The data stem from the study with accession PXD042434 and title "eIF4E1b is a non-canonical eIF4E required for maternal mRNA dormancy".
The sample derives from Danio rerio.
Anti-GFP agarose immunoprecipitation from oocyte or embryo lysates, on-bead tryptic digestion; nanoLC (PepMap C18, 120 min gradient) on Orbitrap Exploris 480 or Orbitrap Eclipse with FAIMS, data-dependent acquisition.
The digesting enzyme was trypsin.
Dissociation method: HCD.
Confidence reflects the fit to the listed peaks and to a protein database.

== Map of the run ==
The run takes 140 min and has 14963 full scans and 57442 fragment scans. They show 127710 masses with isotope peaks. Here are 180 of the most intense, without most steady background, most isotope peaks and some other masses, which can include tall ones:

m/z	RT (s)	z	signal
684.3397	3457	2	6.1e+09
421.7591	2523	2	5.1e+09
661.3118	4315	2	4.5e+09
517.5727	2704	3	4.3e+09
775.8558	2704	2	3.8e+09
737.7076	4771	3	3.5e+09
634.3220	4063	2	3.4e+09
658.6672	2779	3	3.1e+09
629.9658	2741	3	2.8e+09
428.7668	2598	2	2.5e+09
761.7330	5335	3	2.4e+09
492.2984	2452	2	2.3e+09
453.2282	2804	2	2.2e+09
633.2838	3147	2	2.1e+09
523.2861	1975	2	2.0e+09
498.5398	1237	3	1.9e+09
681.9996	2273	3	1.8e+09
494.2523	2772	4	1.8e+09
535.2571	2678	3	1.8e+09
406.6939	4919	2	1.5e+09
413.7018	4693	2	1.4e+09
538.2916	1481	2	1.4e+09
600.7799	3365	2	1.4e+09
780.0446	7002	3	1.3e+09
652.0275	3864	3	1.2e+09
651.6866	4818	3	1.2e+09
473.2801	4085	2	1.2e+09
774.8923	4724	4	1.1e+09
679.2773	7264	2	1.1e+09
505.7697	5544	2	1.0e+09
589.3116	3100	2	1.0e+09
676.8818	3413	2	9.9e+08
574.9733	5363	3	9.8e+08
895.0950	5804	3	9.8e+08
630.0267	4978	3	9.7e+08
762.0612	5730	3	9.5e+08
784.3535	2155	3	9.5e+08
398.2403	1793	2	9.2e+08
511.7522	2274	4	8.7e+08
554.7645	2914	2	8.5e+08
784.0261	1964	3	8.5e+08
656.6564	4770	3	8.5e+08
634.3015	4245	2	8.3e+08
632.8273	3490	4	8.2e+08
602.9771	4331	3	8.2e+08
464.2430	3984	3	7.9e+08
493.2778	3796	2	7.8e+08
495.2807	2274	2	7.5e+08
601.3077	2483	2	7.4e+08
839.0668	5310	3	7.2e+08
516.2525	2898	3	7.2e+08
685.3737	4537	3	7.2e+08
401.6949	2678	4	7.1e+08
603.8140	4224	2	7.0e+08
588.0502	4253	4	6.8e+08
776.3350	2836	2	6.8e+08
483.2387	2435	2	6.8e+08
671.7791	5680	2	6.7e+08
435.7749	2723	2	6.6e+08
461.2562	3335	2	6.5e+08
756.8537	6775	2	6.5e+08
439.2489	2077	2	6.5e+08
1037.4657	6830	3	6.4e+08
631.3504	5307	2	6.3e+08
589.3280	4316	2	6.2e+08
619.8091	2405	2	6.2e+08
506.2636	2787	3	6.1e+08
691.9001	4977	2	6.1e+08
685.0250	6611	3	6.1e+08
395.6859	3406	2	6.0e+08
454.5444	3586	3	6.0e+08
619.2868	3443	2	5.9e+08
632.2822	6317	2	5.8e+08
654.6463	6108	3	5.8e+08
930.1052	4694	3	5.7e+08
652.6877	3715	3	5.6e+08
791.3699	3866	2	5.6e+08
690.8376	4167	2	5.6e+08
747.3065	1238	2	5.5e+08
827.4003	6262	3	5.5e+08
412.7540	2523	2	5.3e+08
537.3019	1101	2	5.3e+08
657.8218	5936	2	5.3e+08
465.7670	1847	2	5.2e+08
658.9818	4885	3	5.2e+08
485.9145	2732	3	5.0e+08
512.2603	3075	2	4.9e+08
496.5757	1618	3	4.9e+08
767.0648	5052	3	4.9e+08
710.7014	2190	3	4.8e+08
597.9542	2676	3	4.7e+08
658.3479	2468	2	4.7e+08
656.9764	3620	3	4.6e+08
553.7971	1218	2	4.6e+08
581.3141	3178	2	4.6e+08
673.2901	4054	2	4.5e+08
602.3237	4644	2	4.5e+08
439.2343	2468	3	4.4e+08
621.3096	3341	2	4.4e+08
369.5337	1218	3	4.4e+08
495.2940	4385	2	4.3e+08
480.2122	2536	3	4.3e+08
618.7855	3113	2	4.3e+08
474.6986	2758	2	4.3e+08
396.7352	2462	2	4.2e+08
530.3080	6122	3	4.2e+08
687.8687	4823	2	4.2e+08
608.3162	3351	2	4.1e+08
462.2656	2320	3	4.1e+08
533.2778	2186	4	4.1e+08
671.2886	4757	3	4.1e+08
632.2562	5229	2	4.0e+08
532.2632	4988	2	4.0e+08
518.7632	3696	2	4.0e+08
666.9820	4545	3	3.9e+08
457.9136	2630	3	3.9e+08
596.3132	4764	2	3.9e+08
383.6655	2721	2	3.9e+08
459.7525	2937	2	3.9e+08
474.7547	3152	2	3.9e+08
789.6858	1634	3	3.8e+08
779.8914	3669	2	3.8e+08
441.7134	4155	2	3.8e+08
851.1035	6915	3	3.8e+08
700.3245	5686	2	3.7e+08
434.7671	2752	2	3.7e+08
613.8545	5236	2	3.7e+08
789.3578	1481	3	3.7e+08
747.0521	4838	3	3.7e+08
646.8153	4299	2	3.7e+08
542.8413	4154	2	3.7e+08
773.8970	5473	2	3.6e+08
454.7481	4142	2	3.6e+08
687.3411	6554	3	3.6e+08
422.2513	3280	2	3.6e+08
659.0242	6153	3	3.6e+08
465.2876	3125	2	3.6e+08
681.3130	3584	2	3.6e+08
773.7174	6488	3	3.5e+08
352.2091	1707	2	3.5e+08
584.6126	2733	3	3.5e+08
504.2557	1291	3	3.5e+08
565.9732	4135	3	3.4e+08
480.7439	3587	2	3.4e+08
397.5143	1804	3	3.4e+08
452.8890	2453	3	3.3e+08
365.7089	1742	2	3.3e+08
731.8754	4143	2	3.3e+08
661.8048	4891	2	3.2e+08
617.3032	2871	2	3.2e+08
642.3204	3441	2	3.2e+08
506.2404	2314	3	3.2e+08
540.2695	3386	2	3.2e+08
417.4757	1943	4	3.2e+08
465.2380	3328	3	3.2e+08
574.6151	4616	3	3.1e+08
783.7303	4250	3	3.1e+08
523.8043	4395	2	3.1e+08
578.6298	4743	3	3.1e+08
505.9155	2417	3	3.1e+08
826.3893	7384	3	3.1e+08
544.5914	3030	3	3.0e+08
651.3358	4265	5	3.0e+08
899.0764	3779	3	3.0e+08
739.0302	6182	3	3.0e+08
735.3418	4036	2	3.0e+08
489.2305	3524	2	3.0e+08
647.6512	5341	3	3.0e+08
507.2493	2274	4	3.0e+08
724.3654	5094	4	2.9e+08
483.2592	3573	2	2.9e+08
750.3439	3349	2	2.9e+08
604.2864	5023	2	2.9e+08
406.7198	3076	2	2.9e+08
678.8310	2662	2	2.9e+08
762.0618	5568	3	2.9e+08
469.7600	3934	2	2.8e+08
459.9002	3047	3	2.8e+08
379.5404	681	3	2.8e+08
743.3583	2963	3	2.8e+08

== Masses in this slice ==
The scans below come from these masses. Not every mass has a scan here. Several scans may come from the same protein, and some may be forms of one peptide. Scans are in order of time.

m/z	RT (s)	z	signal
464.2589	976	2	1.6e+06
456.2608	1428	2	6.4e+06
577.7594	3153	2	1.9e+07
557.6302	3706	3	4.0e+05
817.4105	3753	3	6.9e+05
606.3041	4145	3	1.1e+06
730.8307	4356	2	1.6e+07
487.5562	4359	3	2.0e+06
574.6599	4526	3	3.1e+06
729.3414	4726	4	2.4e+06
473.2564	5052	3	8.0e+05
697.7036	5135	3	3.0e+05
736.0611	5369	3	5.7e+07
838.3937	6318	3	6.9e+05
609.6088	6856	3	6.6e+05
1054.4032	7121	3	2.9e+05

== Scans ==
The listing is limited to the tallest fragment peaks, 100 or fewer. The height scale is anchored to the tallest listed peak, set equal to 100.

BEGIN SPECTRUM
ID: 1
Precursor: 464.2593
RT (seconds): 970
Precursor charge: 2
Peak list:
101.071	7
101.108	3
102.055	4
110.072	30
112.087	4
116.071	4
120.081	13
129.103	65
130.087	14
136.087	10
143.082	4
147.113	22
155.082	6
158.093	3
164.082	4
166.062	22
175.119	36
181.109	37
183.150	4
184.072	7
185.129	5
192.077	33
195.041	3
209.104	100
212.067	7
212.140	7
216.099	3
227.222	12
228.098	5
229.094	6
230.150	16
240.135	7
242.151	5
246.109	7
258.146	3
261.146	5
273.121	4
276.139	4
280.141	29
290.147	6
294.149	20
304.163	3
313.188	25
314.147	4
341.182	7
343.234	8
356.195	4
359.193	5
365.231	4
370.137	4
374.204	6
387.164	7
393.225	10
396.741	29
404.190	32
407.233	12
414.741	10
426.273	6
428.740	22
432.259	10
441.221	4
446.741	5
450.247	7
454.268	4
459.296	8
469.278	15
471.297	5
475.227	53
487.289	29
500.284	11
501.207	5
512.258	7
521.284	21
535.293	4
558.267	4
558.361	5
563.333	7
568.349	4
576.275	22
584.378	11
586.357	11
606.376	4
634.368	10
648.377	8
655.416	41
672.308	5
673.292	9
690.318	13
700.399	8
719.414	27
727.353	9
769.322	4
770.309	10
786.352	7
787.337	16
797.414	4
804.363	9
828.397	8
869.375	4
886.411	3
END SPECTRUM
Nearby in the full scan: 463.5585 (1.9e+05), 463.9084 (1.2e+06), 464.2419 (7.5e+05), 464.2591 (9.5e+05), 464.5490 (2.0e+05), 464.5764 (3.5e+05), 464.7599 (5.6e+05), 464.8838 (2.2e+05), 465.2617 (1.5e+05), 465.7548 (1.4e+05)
Best hit: AHAIQIM[Oxidation]K (99%)
From: Large ribosomal subunit protein eL20 (rpl18a, Q7ZWJ4)
Marked peaks:
imm Q 101.071
imm K 101.108
imm H 110.072
y1-H2O 129.103
y1-NH3 130.087
y1 147.113
a2 181.109
b2 209.104
y2-CH4SO 230.150
b5(2+) 261.146
y2-H2O 276.139
b3 280.141
y2 294.149
AIQ internal 313.188
y3-CH4SO 343.234
a4 365.231
b4 393.225
y7-CH4SO(2+) 396.741
y3 407.233
AIQI internal 426.273
y7(2+) 428.740
precursor-CH4SO(2+) 432.259
HAIQ internal 450.247
y4-CH4SO 471.297
b5 521.284
y4 535.293
y5-CH4SO 584.378
a6 606.376
b6 634.368
y5 648.377
y6-CH4SO 655.416
y6 719.414

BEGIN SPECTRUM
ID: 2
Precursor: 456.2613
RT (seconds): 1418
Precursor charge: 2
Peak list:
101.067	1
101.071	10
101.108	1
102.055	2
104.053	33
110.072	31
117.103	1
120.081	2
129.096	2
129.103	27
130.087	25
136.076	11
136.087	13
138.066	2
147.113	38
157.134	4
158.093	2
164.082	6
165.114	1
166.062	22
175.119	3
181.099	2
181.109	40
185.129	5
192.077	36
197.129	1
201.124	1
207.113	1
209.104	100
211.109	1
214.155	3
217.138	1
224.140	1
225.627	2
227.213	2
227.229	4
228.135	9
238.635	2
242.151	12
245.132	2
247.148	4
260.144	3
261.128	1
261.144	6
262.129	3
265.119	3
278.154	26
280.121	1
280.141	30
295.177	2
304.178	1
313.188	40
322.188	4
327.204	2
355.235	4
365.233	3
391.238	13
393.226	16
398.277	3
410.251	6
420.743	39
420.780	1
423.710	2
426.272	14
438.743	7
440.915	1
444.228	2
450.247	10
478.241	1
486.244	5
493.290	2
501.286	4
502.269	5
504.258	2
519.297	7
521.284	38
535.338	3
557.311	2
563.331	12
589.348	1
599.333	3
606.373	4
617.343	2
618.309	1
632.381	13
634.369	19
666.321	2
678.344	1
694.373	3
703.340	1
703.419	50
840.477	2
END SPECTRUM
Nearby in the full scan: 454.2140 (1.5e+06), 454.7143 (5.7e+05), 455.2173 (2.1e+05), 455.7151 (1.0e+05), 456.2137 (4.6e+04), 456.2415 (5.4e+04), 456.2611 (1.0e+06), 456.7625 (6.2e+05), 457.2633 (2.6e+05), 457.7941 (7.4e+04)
Compared with scan 1, this peptide measures about 16.00 Da lighter. The peaks in common include scan 1's b2, b3, b4, b5, b5(2+), b6 and y1. Moved by the same mass: scan 1's y2 to 278.154, y3 to 391.238, y4 to 519.297, y5 to 632.381, y6 to 703.419.
Best hit: AHAIQIMK (99%)
From: Large ribosomal subunit protein eL20 (rpl18a, Q7ZWJ4)
Marked peaks:
imm Q 101.071
imm K 101.108
imm M 104.053
imm H 110.072
y1-H2O 129.103
y1-NH3 130.087
y1 147.113
AI-CO internal 157.134
a2 181.109
AI internal 185.129
b2 209.104
IQ-CO internal 214.155
IM-CO internal 217.138
IQ internal 242.151
IM internal 245.132
y2-H2O 260.144
y2-NH3 261.128
b5(2+) 261.144
b3-H2O 262.129
y2 278.154
b3 280.141
AIQ internal 313.188
HAI internal 322.188
IQI internal 355.235
a4 365.233
y3 391.238
b4 393.226
y7(2+) 420.743
AIQI internal 426.272
HAIQ internal 450.247
a5 493.290
y4-H2O 501.286
y4-NH3 502.269
b5-NH3 504.258
y4 519.297
b5 521.284
a6 606.373
b6-NH3 617.343
y5 632.381
b6 634.369
y6 703.419
y7 840.477

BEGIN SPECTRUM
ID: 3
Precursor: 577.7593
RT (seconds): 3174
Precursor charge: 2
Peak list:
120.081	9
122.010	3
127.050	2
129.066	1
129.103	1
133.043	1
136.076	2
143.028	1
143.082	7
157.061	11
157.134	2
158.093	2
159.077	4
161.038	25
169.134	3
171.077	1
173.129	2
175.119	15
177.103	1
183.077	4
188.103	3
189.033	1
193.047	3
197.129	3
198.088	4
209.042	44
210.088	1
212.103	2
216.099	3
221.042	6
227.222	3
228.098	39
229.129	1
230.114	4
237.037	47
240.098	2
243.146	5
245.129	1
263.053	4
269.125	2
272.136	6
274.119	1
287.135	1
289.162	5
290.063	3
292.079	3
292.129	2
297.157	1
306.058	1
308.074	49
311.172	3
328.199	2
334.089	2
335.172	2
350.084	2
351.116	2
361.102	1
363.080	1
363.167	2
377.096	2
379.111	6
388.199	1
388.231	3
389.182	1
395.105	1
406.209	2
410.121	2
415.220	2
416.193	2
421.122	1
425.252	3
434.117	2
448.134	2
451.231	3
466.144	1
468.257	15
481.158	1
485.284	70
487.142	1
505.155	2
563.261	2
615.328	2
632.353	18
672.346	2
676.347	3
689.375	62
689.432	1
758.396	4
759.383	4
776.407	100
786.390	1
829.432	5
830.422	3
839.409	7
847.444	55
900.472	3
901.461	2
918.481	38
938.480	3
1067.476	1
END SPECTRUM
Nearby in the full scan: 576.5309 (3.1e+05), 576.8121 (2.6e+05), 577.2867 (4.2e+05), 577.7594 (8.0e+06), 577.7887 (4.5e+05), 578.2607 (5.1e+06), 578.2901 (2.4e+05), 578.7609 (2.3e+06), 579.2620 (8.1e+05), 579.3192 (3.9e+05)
Best hit: not identified

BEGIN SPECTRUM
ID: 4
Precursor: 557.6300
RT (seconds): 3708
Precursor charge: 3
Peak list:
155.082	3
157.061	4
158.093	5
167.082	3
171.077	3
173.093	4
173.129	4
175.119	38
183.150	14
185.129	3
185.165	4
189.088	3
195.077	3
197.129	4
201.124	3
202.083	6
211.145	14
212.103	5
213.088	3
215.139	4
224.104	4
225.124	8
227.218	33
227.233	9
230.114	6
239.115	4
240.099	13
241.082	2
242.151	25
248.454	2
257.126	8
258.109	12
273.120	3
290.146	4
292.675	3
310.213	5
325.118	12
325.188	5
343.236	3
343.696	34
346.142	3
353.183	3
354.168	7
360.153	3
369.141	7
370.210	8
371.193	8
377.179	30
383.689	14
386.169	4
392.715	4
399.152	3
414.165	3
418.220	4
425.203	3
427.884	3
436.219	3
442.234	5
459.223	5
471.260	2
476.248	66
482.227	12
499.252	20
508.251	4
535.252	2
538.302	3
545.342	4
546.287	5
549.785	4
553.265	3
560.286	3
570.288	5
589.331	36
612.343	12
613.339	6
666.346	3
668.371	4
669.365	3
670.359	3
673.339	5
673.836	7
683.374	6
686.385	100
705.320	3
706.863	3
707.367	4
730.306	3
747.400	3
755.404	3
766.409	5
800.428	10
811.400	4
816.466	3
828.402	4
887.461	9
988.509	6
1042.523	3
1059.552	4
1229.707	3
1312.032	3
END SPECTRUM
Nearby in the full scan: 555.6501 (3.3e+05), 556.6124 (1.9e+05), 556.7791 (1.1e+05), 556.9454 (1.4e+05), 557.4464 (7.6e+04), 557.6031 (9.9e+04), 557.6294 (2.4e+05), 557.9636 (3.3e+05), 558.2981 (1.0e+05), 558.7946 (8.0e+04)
Best hit: IQQEIATSNPLVSDR (99%)
From: Ubiquitin thioesterase (otub1b, F6P1A9)
Marked peaks:
AT-H2O internal 155.082
y1-NH3 158.093
TS-H2O internal 171.077
AT internal 173.093
y1 175.119
PL-CO internal 183.150
IA internal 185.129
TS internal 189.088
SN internal 202.083
PL internal 211.145
NP internal 212.103
b2-NH3 225.124
y4-NH3(2+) 230.114
QE-H2O internal 240.099
b2 242.151
QQ internal 257.126
QE internal 258.109
y2-NH3 273.120
y2 290.146
PLV internal 310.213
NPL internal 325.188
y6(2+) 343.696
b3-NH3 353.183
y3-NH3 360.153
b3 370.210
QEI internal 371.193
y3 377.179
QQE internal 386.169
QEIA internal 442.234
y4-NH3 459.223
a4 471.260
y4 476.248
b4-NH3 482.227
b4 499.252
y5 589.331
b5 612.343
b6-NH3 666.346
y6-H2O 668.371
b6 683.374
y6 686.385
y13-NH3(2+) 706.863
y13-NH3(2+) 13C 707.367
b7-H2O 766.409
y7 800.428
y8 887.461
y9 988.509
y10-NH3 1042.523
y10 1059.552

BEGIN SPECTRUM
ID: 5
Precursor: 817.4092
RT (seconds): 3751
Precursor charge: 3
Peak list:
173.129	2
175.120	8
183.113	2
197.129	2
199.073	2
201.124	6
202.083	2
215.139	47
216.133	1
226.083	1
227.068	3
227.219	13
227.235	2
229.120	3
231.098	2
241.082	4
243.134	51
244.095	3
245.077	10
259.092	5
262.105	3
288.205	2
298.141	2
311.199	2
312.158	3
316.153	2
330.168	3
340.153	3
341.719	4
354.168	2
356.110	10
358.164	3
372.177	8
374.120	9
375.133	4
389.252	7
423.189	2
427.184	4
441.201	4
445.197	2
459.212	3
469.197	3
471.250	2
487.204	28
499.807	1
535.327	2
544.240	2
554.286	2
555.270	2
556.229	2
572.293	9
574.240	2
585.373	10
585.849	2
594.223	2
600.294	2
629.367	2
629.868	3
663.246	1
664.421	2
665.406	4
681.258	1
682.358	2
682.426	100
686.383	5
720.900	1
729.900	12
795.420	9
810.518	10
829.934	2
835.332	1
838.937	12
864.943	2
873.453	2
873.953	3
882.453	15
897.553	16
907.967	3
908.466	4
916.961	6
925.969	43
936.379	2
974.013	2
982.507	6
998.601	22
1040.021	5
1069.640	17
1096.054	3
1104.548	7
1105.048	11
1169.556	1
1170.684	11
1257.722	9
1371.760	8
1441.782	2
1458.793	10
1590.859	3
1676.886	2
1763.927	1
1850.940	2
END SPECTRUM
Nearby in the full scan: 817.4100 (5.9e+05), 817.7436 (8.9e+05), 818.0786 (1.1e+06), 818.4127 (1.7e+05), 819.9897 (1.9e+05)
Best hit: LEEDISSSMSNSTATSKPPVTLR (99%)
From: Pcbp2 protein (pcbp2, Q7ZVK5)
Marked peaks:
IS-CO internal 173.129
y1 175.120
IS-H2O internal 183.113
PV internal 197.129
IS internal 201.124
SN internal 202.083
a2 215.139
SK internal 216.133
ED-H2O internal 227.068
DI internal 229.120
EE-CO internal 231.098
EE-H2O internal 241.082
b2 243.134
SSS-H2O internal 244.095
ED internal 245.077
EE internal 259.092
SSS internal 262.105
y2 288.205
DIS-H2O internal 298.141
DIS internal 316.153
EDI-H2O internal 340.153
y6(2+) 341.719
b3-H2O 354.168
EED-H2O internal 356.110
EDI internal 358.164
b3 372.177
EED internal 374.120
y3 389.252
EDIS internal 445.197
a4 459.212
b4-H2O 469.197
b4 487.204
y9(2+) 499.807
y10(2+) 535.327
a5 572.293
y5 585.373
y11(2+) 585.849
b5 600.294
y12(2+) 629.367
y12(2+) 13C 629.868
y6-H2O 664.421
y6-NH3 665.406
y6 682.426
y13(2+) 686.383
y14-H2O(2+) 720.900
y14(2+) 729.900
y15(2+) 795.420
y7 810.518
y16-H2O(2+) 829.934
y16(2+) 838.937
y17-H2O(2+) 873.453
y17-H2O(2+) 13C 873.953
y17(2+) 882.453
y8 897.553
y18-H2O(2+) 916.961
y18(2+) 925.969
y19(2+) 982.507
y9 998.601
y20(2+) 1040.021
y10 1069.640
y21(2+) 1104.548
y21(2+) 13C 1105.048
y11 1170.684
y12 1257.722
y13 1371.760
y14 1458.793
y18 1850.940

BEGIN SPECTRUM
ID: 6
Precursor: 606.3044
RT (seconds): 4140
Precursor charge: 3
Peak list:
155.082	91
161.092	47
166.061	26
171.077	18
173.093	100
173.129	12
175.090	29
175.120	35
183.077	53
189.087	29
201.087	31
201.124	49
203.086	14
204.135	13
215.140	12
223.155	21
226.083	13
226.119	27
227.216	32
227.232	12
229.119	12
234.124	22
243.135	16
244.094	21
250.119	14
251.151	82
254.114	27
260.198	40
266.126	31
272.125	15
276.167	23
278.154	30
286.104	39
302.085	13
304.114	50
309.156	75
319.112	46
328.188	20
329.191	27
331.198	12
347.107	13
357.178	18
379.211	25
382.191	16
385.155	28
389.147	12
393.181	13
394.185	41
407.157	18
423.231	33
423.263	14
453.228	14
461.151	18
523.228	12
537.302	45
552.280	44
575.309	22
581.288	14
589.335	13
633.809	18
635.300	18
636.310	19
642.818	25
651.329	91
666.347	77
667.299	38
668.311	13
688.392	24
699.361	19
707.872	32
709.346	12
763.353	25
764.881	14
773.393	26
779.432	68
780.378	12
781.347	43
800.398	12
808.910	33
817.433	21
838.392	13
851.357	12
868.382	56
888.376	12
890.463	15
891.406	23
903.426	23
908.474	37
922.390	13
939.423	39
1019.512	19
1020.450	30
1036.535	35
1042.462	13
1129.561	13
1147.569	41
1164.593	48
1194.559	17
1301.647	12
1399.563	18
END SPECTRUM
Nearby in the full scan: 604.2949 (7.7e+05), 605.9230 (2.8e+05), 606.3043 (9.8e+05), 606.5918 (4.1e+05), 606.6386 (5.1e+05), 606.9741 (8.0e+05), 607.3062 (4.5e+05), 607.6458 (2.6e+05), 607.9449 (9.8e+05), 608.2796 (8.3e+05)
Best hit: EAAMLHQQELENYIK (99%)
From: Small ribosomal subunit protein mS26 (mrps26, Q6DH29)
Marked peaks:
a2 173.093
b2-H2O 183.077
b2 201.087
b3-H2O 254.114
y2 260.198
b3 272.125
LEN internal 357.178
LHQ internal 379.211
MLH internal 382.191
b4-H2O 385.155
ENY-H2O internal 389.147
HQQ internal 394.185
ENY internal 407.157
y3 423.263
AMLH internal 453.228
HQQE internal 523.228
y4 537.302
b6-H2O 635.300
y10-NH3(2+) 642.818
y10(2+) 651.329
y5 666.347
y11-NH3(2+) 699.361
y11(2+) 707.872
b7-H2O 763.353
y12-NH3(2+) 764.881
y12(2+) 773.393
y6 779.432
y13-NH3(2+) 800.398
y13(2+) 808.910
y7-H2O 890.463
y7 908.474
y8-NH3 1019.512
b9-H2O 1020.450
y8 1036.535
y9-NH3 1147.569
y9 1164.593
y10 1301.647
Likely also present: KLEEMTGNVELLEEGK (3+), giving y2 204.135, y5 575.309, y6 688.392, y7 817.433, b8 903.426

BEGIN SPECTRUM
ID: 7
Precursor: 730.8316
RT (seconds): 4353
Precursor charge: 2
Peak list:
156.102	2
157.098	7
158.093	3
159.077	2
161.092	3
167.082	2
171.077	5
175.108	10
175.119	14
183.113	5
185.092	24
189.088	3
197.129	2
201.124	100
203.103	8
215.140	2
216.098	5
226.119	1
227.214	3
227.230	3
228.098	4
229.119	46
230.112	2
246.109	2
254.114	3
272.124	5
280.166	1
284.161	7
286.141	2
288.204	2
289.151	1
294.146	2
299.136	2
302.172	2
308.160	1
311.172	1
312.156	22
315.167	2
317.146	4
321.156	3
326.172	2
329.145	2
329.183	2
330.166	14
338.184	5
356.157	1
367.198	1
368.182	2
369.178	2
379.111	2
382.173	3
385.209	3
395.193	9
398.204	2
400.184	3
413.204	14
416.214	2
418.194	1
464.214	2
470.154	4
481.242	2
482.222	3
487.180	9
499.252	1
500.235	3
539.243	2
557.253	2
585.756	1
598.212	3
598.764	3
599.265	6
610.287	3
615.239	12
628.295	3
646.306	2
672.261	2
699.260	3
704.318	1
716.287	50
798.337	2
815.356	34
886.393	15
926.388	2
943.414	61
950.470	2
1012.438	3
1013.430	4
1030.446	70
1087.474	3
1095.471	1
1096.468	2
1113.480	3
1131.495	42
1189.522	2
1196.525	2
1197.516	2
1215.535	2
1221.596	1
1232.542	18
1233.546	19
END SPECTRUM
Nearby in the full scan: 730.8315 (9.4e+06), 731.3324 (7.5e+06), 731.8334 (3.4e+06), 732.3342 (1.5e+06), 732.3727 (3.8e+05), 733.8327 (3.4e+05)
Best hit: DLTTSGAVTQC[+45.9877]YR (90%)
From: Large ribosomal subunit protein eL20 (rpl18a, Q7ZWJ4)
Marked peaks:
y1-NH3 158.093
TS-CO internal 161.092
TS-H2O internal 171.077
TT-CO internal 175.108
y1 175.119
TT-H2O internal 185.092
TS internal 189.088
LT-H2O internal 197.129
a2 201.124
TT internal 203.103
LT internal 215.140
SGA internal 216.098
TSG-H2O internal 228.098
b2 229.119
TQ internal 230.112
TSG internal 246.109
a3 302.172
VTQ-H2O internal 311.172
b3-H2O 312.156
SGAV internal 315.167
TSGA internal 317.146
y2-NH3 321.156
VTQ internal 329.183
b3 330.166
y2 338.184
TQC[+45.9877] internal 379.111
b4-H2O 413.204
y3-NH3 470.154
y3 487.180
b5-H2O 500.235
b6-H2O 557.253
y4-NH3 598.212
y4 615.239
b7-H2O 628.295
b7 646.306
y5-NH3 699.260
y5 716.287
y6-NH3 798.337
y6 815.356
y7 886.393
y8-NH3 926.388
y8 943.414
y9-H2O 1012.438
y9 1030.446
y10-H2O 1113.480
y10 1131.495
y11 1232.542
y11 13C 1233.546

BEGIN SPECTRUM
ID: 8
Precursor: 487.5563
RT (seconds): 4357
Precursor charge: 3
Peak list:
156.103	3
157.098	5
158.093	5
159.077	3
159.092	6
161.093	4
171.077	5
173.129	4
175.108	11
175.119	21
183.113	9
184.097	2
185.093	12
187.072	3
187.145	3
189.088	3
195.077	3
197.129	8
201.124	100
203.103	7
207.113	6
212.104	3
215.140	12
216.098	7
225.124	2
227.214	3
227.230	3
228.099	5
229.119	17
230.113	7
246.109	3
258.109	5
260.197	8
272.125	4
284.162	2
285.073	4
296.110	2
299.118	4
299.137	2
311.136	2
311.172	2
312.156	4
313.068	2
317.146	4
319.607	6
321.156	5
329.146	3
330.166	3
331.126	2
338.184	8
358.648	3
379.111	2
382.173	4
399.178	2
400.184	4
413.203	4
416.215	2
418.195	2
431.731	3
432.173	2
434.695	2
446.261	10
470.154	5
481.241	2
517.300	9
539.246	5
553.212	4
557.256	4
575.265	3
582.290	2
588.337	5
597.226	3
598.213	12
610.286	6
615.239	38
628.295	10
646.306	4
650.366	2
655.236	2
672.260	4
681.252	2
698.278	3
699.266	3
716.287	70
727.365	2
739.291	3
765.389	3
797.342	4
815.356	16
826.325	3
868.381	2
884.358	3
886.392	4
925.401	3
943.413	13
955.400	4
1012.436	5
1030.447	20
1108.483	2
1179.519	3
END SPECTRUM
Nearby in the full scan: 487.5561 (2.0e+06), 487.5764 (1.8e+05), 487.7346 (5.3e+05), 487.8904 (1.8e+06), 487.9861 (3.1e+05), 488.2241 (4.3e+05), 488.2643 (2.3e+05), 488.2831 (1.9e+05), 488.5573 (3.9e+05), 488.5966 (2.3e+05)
The same neutral mass as scan 7, at another charge and at about the same time. The peaks in common include that scan's y1, y2, y4, y5, y6, y7, y8 and y9.
Best hit: DLTTSGAVTQC[+45.9877]YR (90%)
From: Large ribosomal subunit protein eL20 (rpl18a, Q7ZWJ4)
Marked peaks:
y1-NH3 158.093
TS-CO internal 161.093
TS-H2O internal 171.077
TT-CO internal 175.108
y1 175.119
TT-H2O internal 185.093
LT-CO internal 187.145
TS internal 189.088
LT-H2O internal 197.129
a2 201.124
TT internal 203.103
TQ-H2O internal 212.104
LT internal 215.140
SGA internal 216.098
TSG-H2O internal 228.099
b2 229.119
TQ internal 230.113
TSG internal 246.109
C[+45.9877]Y-CO internal 285.073
b3-H2O 312.156
C[+45.9877]Y internal 313.068
TSGA internal 317.146
y2-NH3 321.156
b3 330.166
y2 338.184
y5(2+) 358.648
TQC[+45.9877] internal 379.111
y6-H2O(2+) 399.178
b4-H2O 413.203
y7-H2O(2+) 434.695
y3-NH3 470.154
b6-H2O 557.256
b6 575.265
y4-H2O 597.226
y4-NH3 598.213
y4 615.239
b7-H2O 628.295
b7 646.306
y5-H2O 698.278
y5-NH3 699.266
y5 716.287
b8-H2O 727.365
y6-H2O 797.342
y6 815.356
y7-H2O 868.381
y7 886.392
y8-H2O 925.401
y8 943.413
y9-H2O 1012.436
y9 1030.447

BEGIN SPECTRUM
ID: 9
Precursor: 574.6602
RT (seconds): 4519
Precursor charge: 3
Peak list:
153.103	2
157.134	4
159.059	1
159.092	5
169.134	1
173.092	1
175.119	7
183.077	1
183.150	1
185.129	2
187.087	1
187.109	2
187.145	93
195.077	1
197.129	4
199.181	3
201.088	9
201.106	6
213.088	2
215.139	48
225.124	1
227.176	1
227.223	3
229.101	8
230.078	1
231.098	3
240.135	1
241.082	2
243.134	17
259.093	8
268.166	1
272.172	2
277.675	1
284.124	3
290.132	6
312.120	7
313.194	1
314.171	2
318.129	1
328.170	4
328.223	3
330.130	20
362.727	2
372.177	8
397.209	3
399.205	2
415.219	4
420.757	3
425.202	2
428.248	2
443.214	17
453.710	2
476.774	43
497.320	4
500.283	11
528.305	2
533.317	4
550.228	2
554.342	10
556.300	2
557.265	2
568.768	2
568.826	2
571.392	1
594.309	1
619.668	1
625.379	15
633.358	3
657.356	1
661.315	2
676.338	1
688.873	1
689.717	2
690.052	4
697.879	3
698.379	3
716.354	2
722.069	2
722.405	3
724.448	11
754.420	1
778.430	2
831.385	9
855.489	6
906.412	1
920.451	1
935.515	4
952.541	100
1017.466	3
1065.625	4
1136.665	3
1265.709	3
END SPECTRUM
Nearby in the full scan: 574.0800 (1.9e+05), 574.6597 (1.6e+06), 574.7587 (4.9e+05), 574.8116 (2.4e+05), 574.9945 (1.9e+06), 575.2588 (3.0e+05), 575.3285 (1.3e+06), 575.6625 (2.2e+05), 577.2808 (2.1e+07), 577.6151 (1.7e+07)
Best hit: none found

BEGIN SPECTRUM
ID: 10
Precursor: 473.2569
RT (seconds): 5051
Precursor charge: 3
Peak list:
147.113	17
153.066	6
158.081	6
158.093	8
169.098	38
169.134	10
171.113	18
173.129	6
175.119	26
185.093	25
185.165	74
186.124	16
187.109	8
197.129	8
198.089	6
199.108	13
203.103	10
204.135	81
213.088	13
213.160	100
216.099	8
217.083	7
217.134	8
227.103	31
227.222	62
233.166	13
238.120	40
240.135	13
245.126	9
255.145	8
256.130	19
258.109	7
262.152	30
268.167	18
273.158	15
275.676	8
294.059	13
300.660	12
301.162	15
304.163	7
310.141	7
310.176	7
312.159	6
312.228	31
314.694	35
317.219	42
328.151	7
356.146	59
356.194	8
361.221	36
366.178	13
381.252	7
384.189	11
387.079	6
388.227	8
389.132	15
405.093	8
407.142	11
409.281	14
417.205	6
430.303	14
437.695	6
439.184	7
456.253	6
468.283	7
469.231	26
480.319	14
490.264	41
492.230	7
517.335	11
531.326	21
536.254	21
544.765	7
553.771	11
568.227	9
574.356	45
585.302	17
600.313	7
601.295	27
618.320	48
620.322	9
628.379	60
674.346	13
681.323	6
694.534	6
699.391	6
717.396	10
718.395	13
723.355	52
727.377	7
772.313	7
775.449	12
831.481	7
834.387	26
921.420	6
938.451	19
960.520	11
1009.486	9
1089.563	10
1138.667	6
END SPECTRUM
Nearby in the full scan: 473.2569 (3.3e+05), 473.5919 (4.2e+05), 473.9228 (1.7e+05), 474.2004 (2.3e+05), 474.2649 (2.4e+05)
Best hit: IVVPASQC[+45.9877]GSLIGK (65%); LVVPASQC[+45.9877]GSLIGK (20%)
Mass alone cannot separate the I and L versions.
From: Pcbp2 protein (pcbp2, Q7ZVK5)
Marked peaks (first sequence):
y1 147.113
a2 185.165
y2-H2O 186.124
y2-NH3 187.109
y2 204.135
b2 213.160
PAS-H2O internal 238.120
PAS internal 256.130
VPA internal 268.167
C[+45.9877]GS internal 294.059
b3 312.228
y3 317.219
PASQ internal 384.189
C[+45.9877]GSL internal 407.142
b4 409.281
y8-H2O(2+) 417.205
y4 430.303
b5 480.319
y5 517.335
y11-H2O(2+) 544.765
y11(2+) 553.771
y6 574.356
y7 723.355
y8-NH3 834.387
y9-NH3 921.420
y9 938.451
y10 1009.486
Likely also present: ETPEELVQEVSR (3+), giving y1 175.119, y2 262.152, b3 328.151, y3 361.221, y4 490.264, y5 618.320, y6 717.396

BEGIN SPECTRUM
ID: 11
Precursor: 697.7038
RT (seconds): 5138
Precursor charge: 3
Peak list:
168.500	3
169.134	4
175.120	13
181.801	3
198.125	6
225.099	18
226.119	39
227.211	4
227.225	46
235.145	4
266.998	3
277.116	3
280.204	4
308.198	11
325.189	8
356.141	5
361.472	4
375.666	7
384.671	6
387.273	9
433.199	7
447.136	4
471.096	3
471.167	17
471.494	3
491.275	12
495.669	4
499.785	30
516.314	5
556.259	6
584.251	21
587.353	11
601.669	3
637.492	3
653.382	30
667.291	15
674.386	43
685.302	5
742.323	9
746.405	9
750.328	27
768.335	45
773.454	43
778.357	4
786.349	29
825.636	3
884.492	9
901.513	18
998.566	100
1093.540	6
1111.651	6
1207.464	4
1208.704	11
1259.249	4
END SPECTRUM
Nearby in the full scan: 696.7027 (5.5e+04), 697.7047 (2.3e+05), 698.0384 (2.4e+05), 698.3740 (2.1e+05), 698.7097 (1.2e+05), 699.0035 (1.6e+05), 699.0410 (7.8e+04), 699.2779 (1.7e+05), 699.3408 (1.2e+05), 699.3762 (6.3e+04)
Best hit: SHMDITTPPLPQVSAEVLR (99%)
From: Constitutive coactivator of PPAR-gamma-like protein 2 (fam120c, E9QJ40)
Marked peaks:
y1 175.120
PQ-CO internal 198.125
b2 225.099
PQ internal 226.119
PPL internal 308.198
PQV internal 325.189
b3 356.141
b7-H2O(2+) 384.671
y3 387.273
b8-H2O(2+) 433.199
b4 471.167
y9-NH3(2+) 491.275
y9(2+) 499.785
y4 516.314
a5 556.259
b5 584.251
y5 587.353
y12(2+) 653.382
b6-H2O 667.291
y6 674.386
b6 685.302
b7-H2O 768.335
y7 773.454
b7 786.349
y8-NH3 884.492
y8 901.513
y9 998.566
b10 1093.540
y10 1111.651
y11 1208.704

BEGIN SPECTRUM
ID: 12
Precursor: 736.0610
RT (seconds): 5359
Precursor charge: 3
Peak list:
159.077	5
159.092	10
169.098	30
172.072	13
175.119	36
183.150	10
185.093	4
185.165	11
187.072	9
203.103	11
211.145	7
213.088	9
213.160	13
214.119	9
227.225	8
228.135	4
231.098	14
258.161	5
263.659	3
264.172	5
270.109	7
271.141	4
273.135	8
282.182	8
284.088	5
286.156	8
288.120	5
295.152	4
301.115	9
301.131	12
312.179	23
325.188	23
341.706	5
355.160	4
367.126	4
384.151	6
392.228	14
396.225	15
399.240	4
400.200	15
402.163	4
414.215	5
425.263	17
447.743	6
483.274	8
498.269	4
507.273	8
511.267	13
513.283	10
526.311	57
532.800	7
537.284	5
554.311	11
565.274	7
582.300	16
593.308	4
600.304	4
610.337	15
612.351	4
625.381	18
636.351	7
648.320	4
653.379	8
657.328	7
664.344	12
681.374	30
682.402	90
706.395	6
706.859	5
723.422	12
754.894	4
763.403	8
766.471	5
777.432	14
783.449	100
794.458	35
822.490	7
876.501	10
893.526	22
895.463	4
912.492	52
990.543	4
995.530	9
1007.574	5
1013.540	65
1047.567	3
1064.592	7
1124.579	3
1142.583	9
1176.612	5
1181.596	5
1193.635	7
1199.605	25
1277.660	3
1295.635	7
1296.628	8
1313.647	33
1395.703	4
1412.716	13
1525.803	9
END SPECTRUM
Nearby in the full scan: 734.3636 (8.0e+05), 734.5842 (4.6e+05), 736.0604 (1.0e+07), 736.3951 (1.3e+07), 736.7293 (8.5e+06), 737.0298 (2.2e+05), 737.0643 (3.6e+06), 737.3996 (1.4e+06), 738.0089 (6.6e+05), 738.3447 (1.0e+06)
Best hit: FAIKDFELFSDVLVNPHSK (35%); none of these (65%)
From: ATPase family AAA domain-containing protein 5b (atad5b, A0A8M1NDC2), if the peptide is right
Marked peaks:
y5-NH3 565.274
y5 582.300
b11-H2O(2+) 648.320
b11(2+) 657.328
y6-NH3 664.344
y6 681.374
b12(2+) 706.859
b13-NH3(2+) 754.894
b13(2+) 763.403
y7-NH3 777.432
y7 794.458
y8-NH3 876.501
y8 893.526
y9-H2O 990.543
b10-NH3 1181.596
b11-H2O 1295.635
b11-NH3 1296.628
b11 1313.647
b12-NH3 1395.703
b12 1412.716
b13 1525.803

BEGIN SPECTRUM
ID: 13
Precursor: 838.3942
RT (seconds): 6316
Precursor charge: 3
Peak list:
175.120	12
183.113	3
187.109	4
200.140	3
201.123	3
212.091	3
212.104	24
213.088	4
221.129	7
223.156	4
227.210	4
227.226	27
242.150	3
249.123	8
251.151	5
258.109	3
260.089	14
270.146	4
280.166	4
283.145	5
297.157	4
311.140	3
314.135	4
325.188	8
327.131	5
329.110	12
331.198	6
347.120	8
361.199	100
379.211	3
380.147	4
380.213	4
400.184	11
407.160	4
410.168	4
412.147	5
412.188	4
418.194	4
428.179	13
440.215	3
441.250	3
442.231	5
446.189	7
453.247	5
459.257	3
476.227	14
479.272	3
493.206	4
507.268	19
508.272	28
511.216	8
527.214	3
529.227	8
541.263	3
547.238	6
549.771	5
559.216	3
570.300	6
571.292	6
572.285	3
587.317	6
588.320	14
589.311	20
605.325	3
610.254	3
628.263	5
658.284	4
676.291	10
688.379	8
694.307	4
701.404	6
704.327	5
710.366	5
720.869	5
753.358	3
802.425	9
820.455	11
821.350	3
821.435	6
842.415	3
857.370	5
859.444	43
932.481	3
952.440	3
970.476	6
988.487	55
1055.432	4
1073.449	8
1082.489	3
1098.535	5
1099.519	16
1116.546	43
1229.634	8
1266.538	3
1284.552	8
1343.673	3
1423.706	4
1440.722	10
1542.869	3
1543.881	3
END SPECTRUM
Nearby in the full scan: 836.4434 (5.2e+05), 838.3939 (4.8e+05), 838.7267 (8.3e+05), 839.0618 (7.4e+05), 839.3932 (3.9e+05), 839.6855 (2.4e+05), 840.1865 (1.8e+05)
Best hit: SGDSVTFYTDPNIQEGNVIDWR (99%)
From: Uncharacterized protein si:rp71-36a1.3 (si:rp71-36a1.3, A0A8M1RTG2)
Marked peaks:
y1 175.120
VT-H2O internal 183.113
SV internal 187.109
VT internal 201.123
PN internal 212.104
DP internal 213.088
TF-CO internal 221.129
IQ internal 242.150
TF internal 249.123
QE internal 258.109
b3 260.089
FY-CO internal 283.145
FY internal 311.140
TDP internal 314.135
PNI internal 325.188
DPN internal 327.131
b4-H2O 329.110
b4 347.120
y2 361.199
YTD internal 380.147
EGNV internal 400.184
TFY internal 412.188
a5 418.194
b5-H2O 428.179
DPNI internal 440.215
NVID internal 442.231
b5 446.189
PNIQ internal 453.247
y3 476.227
FYTD internal 527.214
b6-H2O 529.227
b6 547.238
y9-H2O(2+) 549.771
y4-NH3 572.285
y4 589.311
b7-H2O 676.291
y5 688.379
b7 694.307
y12(2+) 720.869
y6 802.425
y7-NH3 842.415
b8 857.370
y7 859.444
y8-H2O 970.476
y8 988.487
b10-H2O 1055.432
b10 1073.449
y9-H2O 1098.535
y9-NH3 1099.519
y9 1116.546
y10 1229.634
b12-H2O 1266.538
b12 1284.552
y11 1343.673
y12-NH3 1423.706
y12 1440.722

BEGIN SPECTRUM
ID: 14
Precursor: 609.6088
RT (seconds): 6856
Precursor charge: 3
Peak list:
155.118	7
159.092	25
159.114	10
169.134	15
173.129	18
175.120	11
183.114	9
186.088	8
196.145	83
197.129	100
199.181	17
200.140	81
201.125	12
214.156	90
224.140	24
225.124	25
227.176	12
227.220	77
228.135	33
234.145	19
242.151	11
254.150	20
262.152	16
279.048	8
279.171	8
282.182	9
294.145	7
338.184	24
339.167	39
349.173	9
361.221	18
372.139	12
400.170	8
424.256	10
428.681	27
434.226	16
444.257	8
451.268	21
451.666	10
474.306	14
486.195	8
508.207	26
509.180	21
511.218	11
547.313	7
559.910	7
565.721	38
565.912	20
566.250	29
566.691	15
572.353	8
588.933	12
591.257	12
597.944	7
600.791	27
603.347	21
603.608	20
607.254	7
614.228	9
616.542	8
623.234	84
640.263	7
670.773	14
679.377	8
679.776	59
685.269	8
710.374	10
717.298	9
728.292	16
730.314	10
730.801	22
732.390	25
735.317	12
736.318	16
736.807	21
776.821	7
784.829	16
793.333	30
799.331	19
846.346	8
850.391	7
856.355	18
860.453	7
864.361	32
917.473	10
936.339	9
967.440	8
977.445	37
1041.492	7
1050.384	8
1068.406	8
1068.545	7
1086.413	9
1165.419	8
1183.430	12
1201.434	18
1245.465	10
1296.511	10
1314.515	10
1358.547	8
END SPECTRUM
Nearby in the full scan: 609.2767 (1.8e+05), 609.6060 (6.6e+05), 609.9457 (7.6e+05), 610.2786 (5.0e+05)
Best hit: ASLLDMC[+45.9877]EGQEELVSR as its M+1 isotope (90%)
From: Constitutive coactivator of PPAR-gamma-like protein 2 (fam120c, E9QJ40)
Marked peaks:
y1 175.120
b3-H2O 254.150
y2 262.152
y3 361.221
y4 474.306
y5 603.347
precursor-NH3(3+) 603.608
y6 732.390
y7 860.453
y8 917.473

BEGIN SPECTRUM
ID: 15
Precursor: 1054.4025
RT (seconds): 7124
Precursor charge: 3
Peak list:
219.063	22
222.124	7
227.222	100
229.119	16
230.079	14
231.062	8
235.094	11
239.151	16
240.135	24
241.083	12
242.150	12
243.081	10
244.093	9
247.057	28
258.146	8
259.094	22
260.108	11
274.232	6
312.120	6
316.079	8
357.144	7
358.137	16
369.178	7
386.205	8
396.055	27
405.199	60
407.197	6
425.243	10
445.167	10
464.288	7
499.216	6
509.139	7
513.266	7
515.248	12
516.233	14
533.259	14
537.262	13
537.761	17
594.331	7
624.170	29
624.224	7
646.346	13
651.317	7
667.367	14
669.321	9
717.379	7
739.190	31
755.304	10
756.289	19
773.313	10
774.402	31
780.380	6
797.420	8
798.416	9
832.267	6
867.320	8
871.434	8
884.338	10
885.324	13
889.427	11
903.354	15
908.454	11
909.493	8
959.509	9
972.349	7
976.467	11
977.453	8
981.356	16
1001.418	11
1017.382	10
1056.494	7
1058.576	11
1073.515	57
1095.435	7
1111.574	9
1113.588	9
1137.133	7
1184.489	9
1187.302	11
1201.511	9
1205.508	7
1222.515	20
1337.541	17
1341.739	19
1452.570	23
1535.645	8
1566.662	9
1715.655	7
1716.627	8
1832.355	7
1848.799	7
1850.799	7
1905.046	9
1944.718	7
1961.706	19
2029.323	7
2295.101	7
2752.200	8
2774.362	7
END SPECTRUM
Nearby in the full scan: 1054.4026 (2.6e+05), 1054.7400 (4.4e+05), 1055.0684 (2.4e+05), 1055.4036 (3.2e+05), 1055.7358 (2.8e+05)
Best hit: DNQSGDGVEVEAPC[+45.9877]C[+45.9877]LDDC[+45.9877]PSDGALQKEE (90%)
From: Constitutive coactivator of PPAR-gamma-like protein 2 (fam120c, E9QJ40)
Marked peaks:
b2 230.079
GAL internal 242.150
DGA internal 244.093
y2-H2O 259.094
PSDG internal 357.144
b3 358.137
QKE internal 386.205
PC[+45.9877]C[+45.9877] internal 396.055
y3 405.199
b4 445.167
PC[+45.9877]C[+45.9877]L internal 509.139
y4-H2O 515.248
y4-NH3 516.233
y4 533.259
y10(2+) 537.262
y10(2+) 13C 537.761
PC[+45.9877]C[+45.9877]LD internal 624.170
y5 646.346
y6 717.379
PC[+45.9877]C[+45.9877]LDD internal 739.190
b8-H2O 755.304
b8-NH3 756.289
b8 773.313
y7 774.402
b9-H2O 884.338
b9-NH3 885.324
y8 889.427
y17-NH3(2+) 972.349
y9 976.467
b10 1001.418
y10-NH3 1056.494
y10 1073.515
b12-NH3 1184.489
b12 1201.511
y11 1222.515
y12 1337.541
y13 1452.570

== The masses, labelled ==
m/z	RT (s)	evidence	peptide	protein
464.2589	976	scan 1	AHAIQIM[Oxidation]K	rpl18a
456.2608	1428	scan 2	AHAIQIMK	rpl18a
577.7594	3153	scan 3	unlabelled	-
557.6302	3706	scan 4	IQQEIATSNPLVSDR	otub1b
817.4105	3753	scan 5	LEEDISSSMSNSTATSKPPVTLR	pcbp2
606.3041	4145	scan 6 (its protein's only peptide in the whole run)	EAAMLHQQELENYIK	mrps26 (rests on one peptide)
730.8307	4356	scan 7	DLTTSGAVTQC[+45.9877]YR	rpl18a
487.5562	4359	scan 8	DLTTSGAVTQC[+45.9877]YR	rpl18a
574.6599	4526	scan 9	unlabelled	-
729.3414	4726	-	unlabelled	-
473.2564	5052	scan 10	IVVPASQC[+45.9877]GSLIGK (I or L uncertain)	pcbp2
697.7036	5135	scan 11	SHMDITTPPLPQVSAEVLR	fam120c
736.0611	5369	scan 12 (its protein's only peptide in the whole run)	FAIKDFELFSDVLVNPHSK (only a guess)	atad5b, if the peptide is right (rests on one peptide)
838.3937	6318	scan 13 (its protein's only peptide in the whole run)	SGDSVTFYTDPNIQEGNVIDWR	si:rp71-36a1.3 (rests on one peptide)
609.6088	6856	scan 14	ASLLDMC[+45.9877]EGQEELVSR as its M+1 isotope	fam120c
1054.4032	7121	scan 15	DNQSGDGVEVEAPC[+45.9877]C[+45.9877]LDDC[+45.9877]PSDGALQKEE	fam120c

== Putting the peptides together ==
- Scans 1, 2, 7 and 8: 2 peptides of Large ribosomal subunit protein eL20 (rpl18a, Q7ZWJ4). These scans cover residues 99-111 and 121-128 of its 176 residues.
- Scans 5 and 10: 2 peptides of Pcbp2 protein (pcbp2, Q7ZVK5). These scans cover residues 79-115 of its 318 residues.
- Scans 11, 14 and 15: 3 peptides of Constitutive coactivator of PPAR-gamma-like protein 2 (fam120c, E9QJ40). These scans cover residues 524-542, 803-818 and 1019-1047 of its 1047 residues.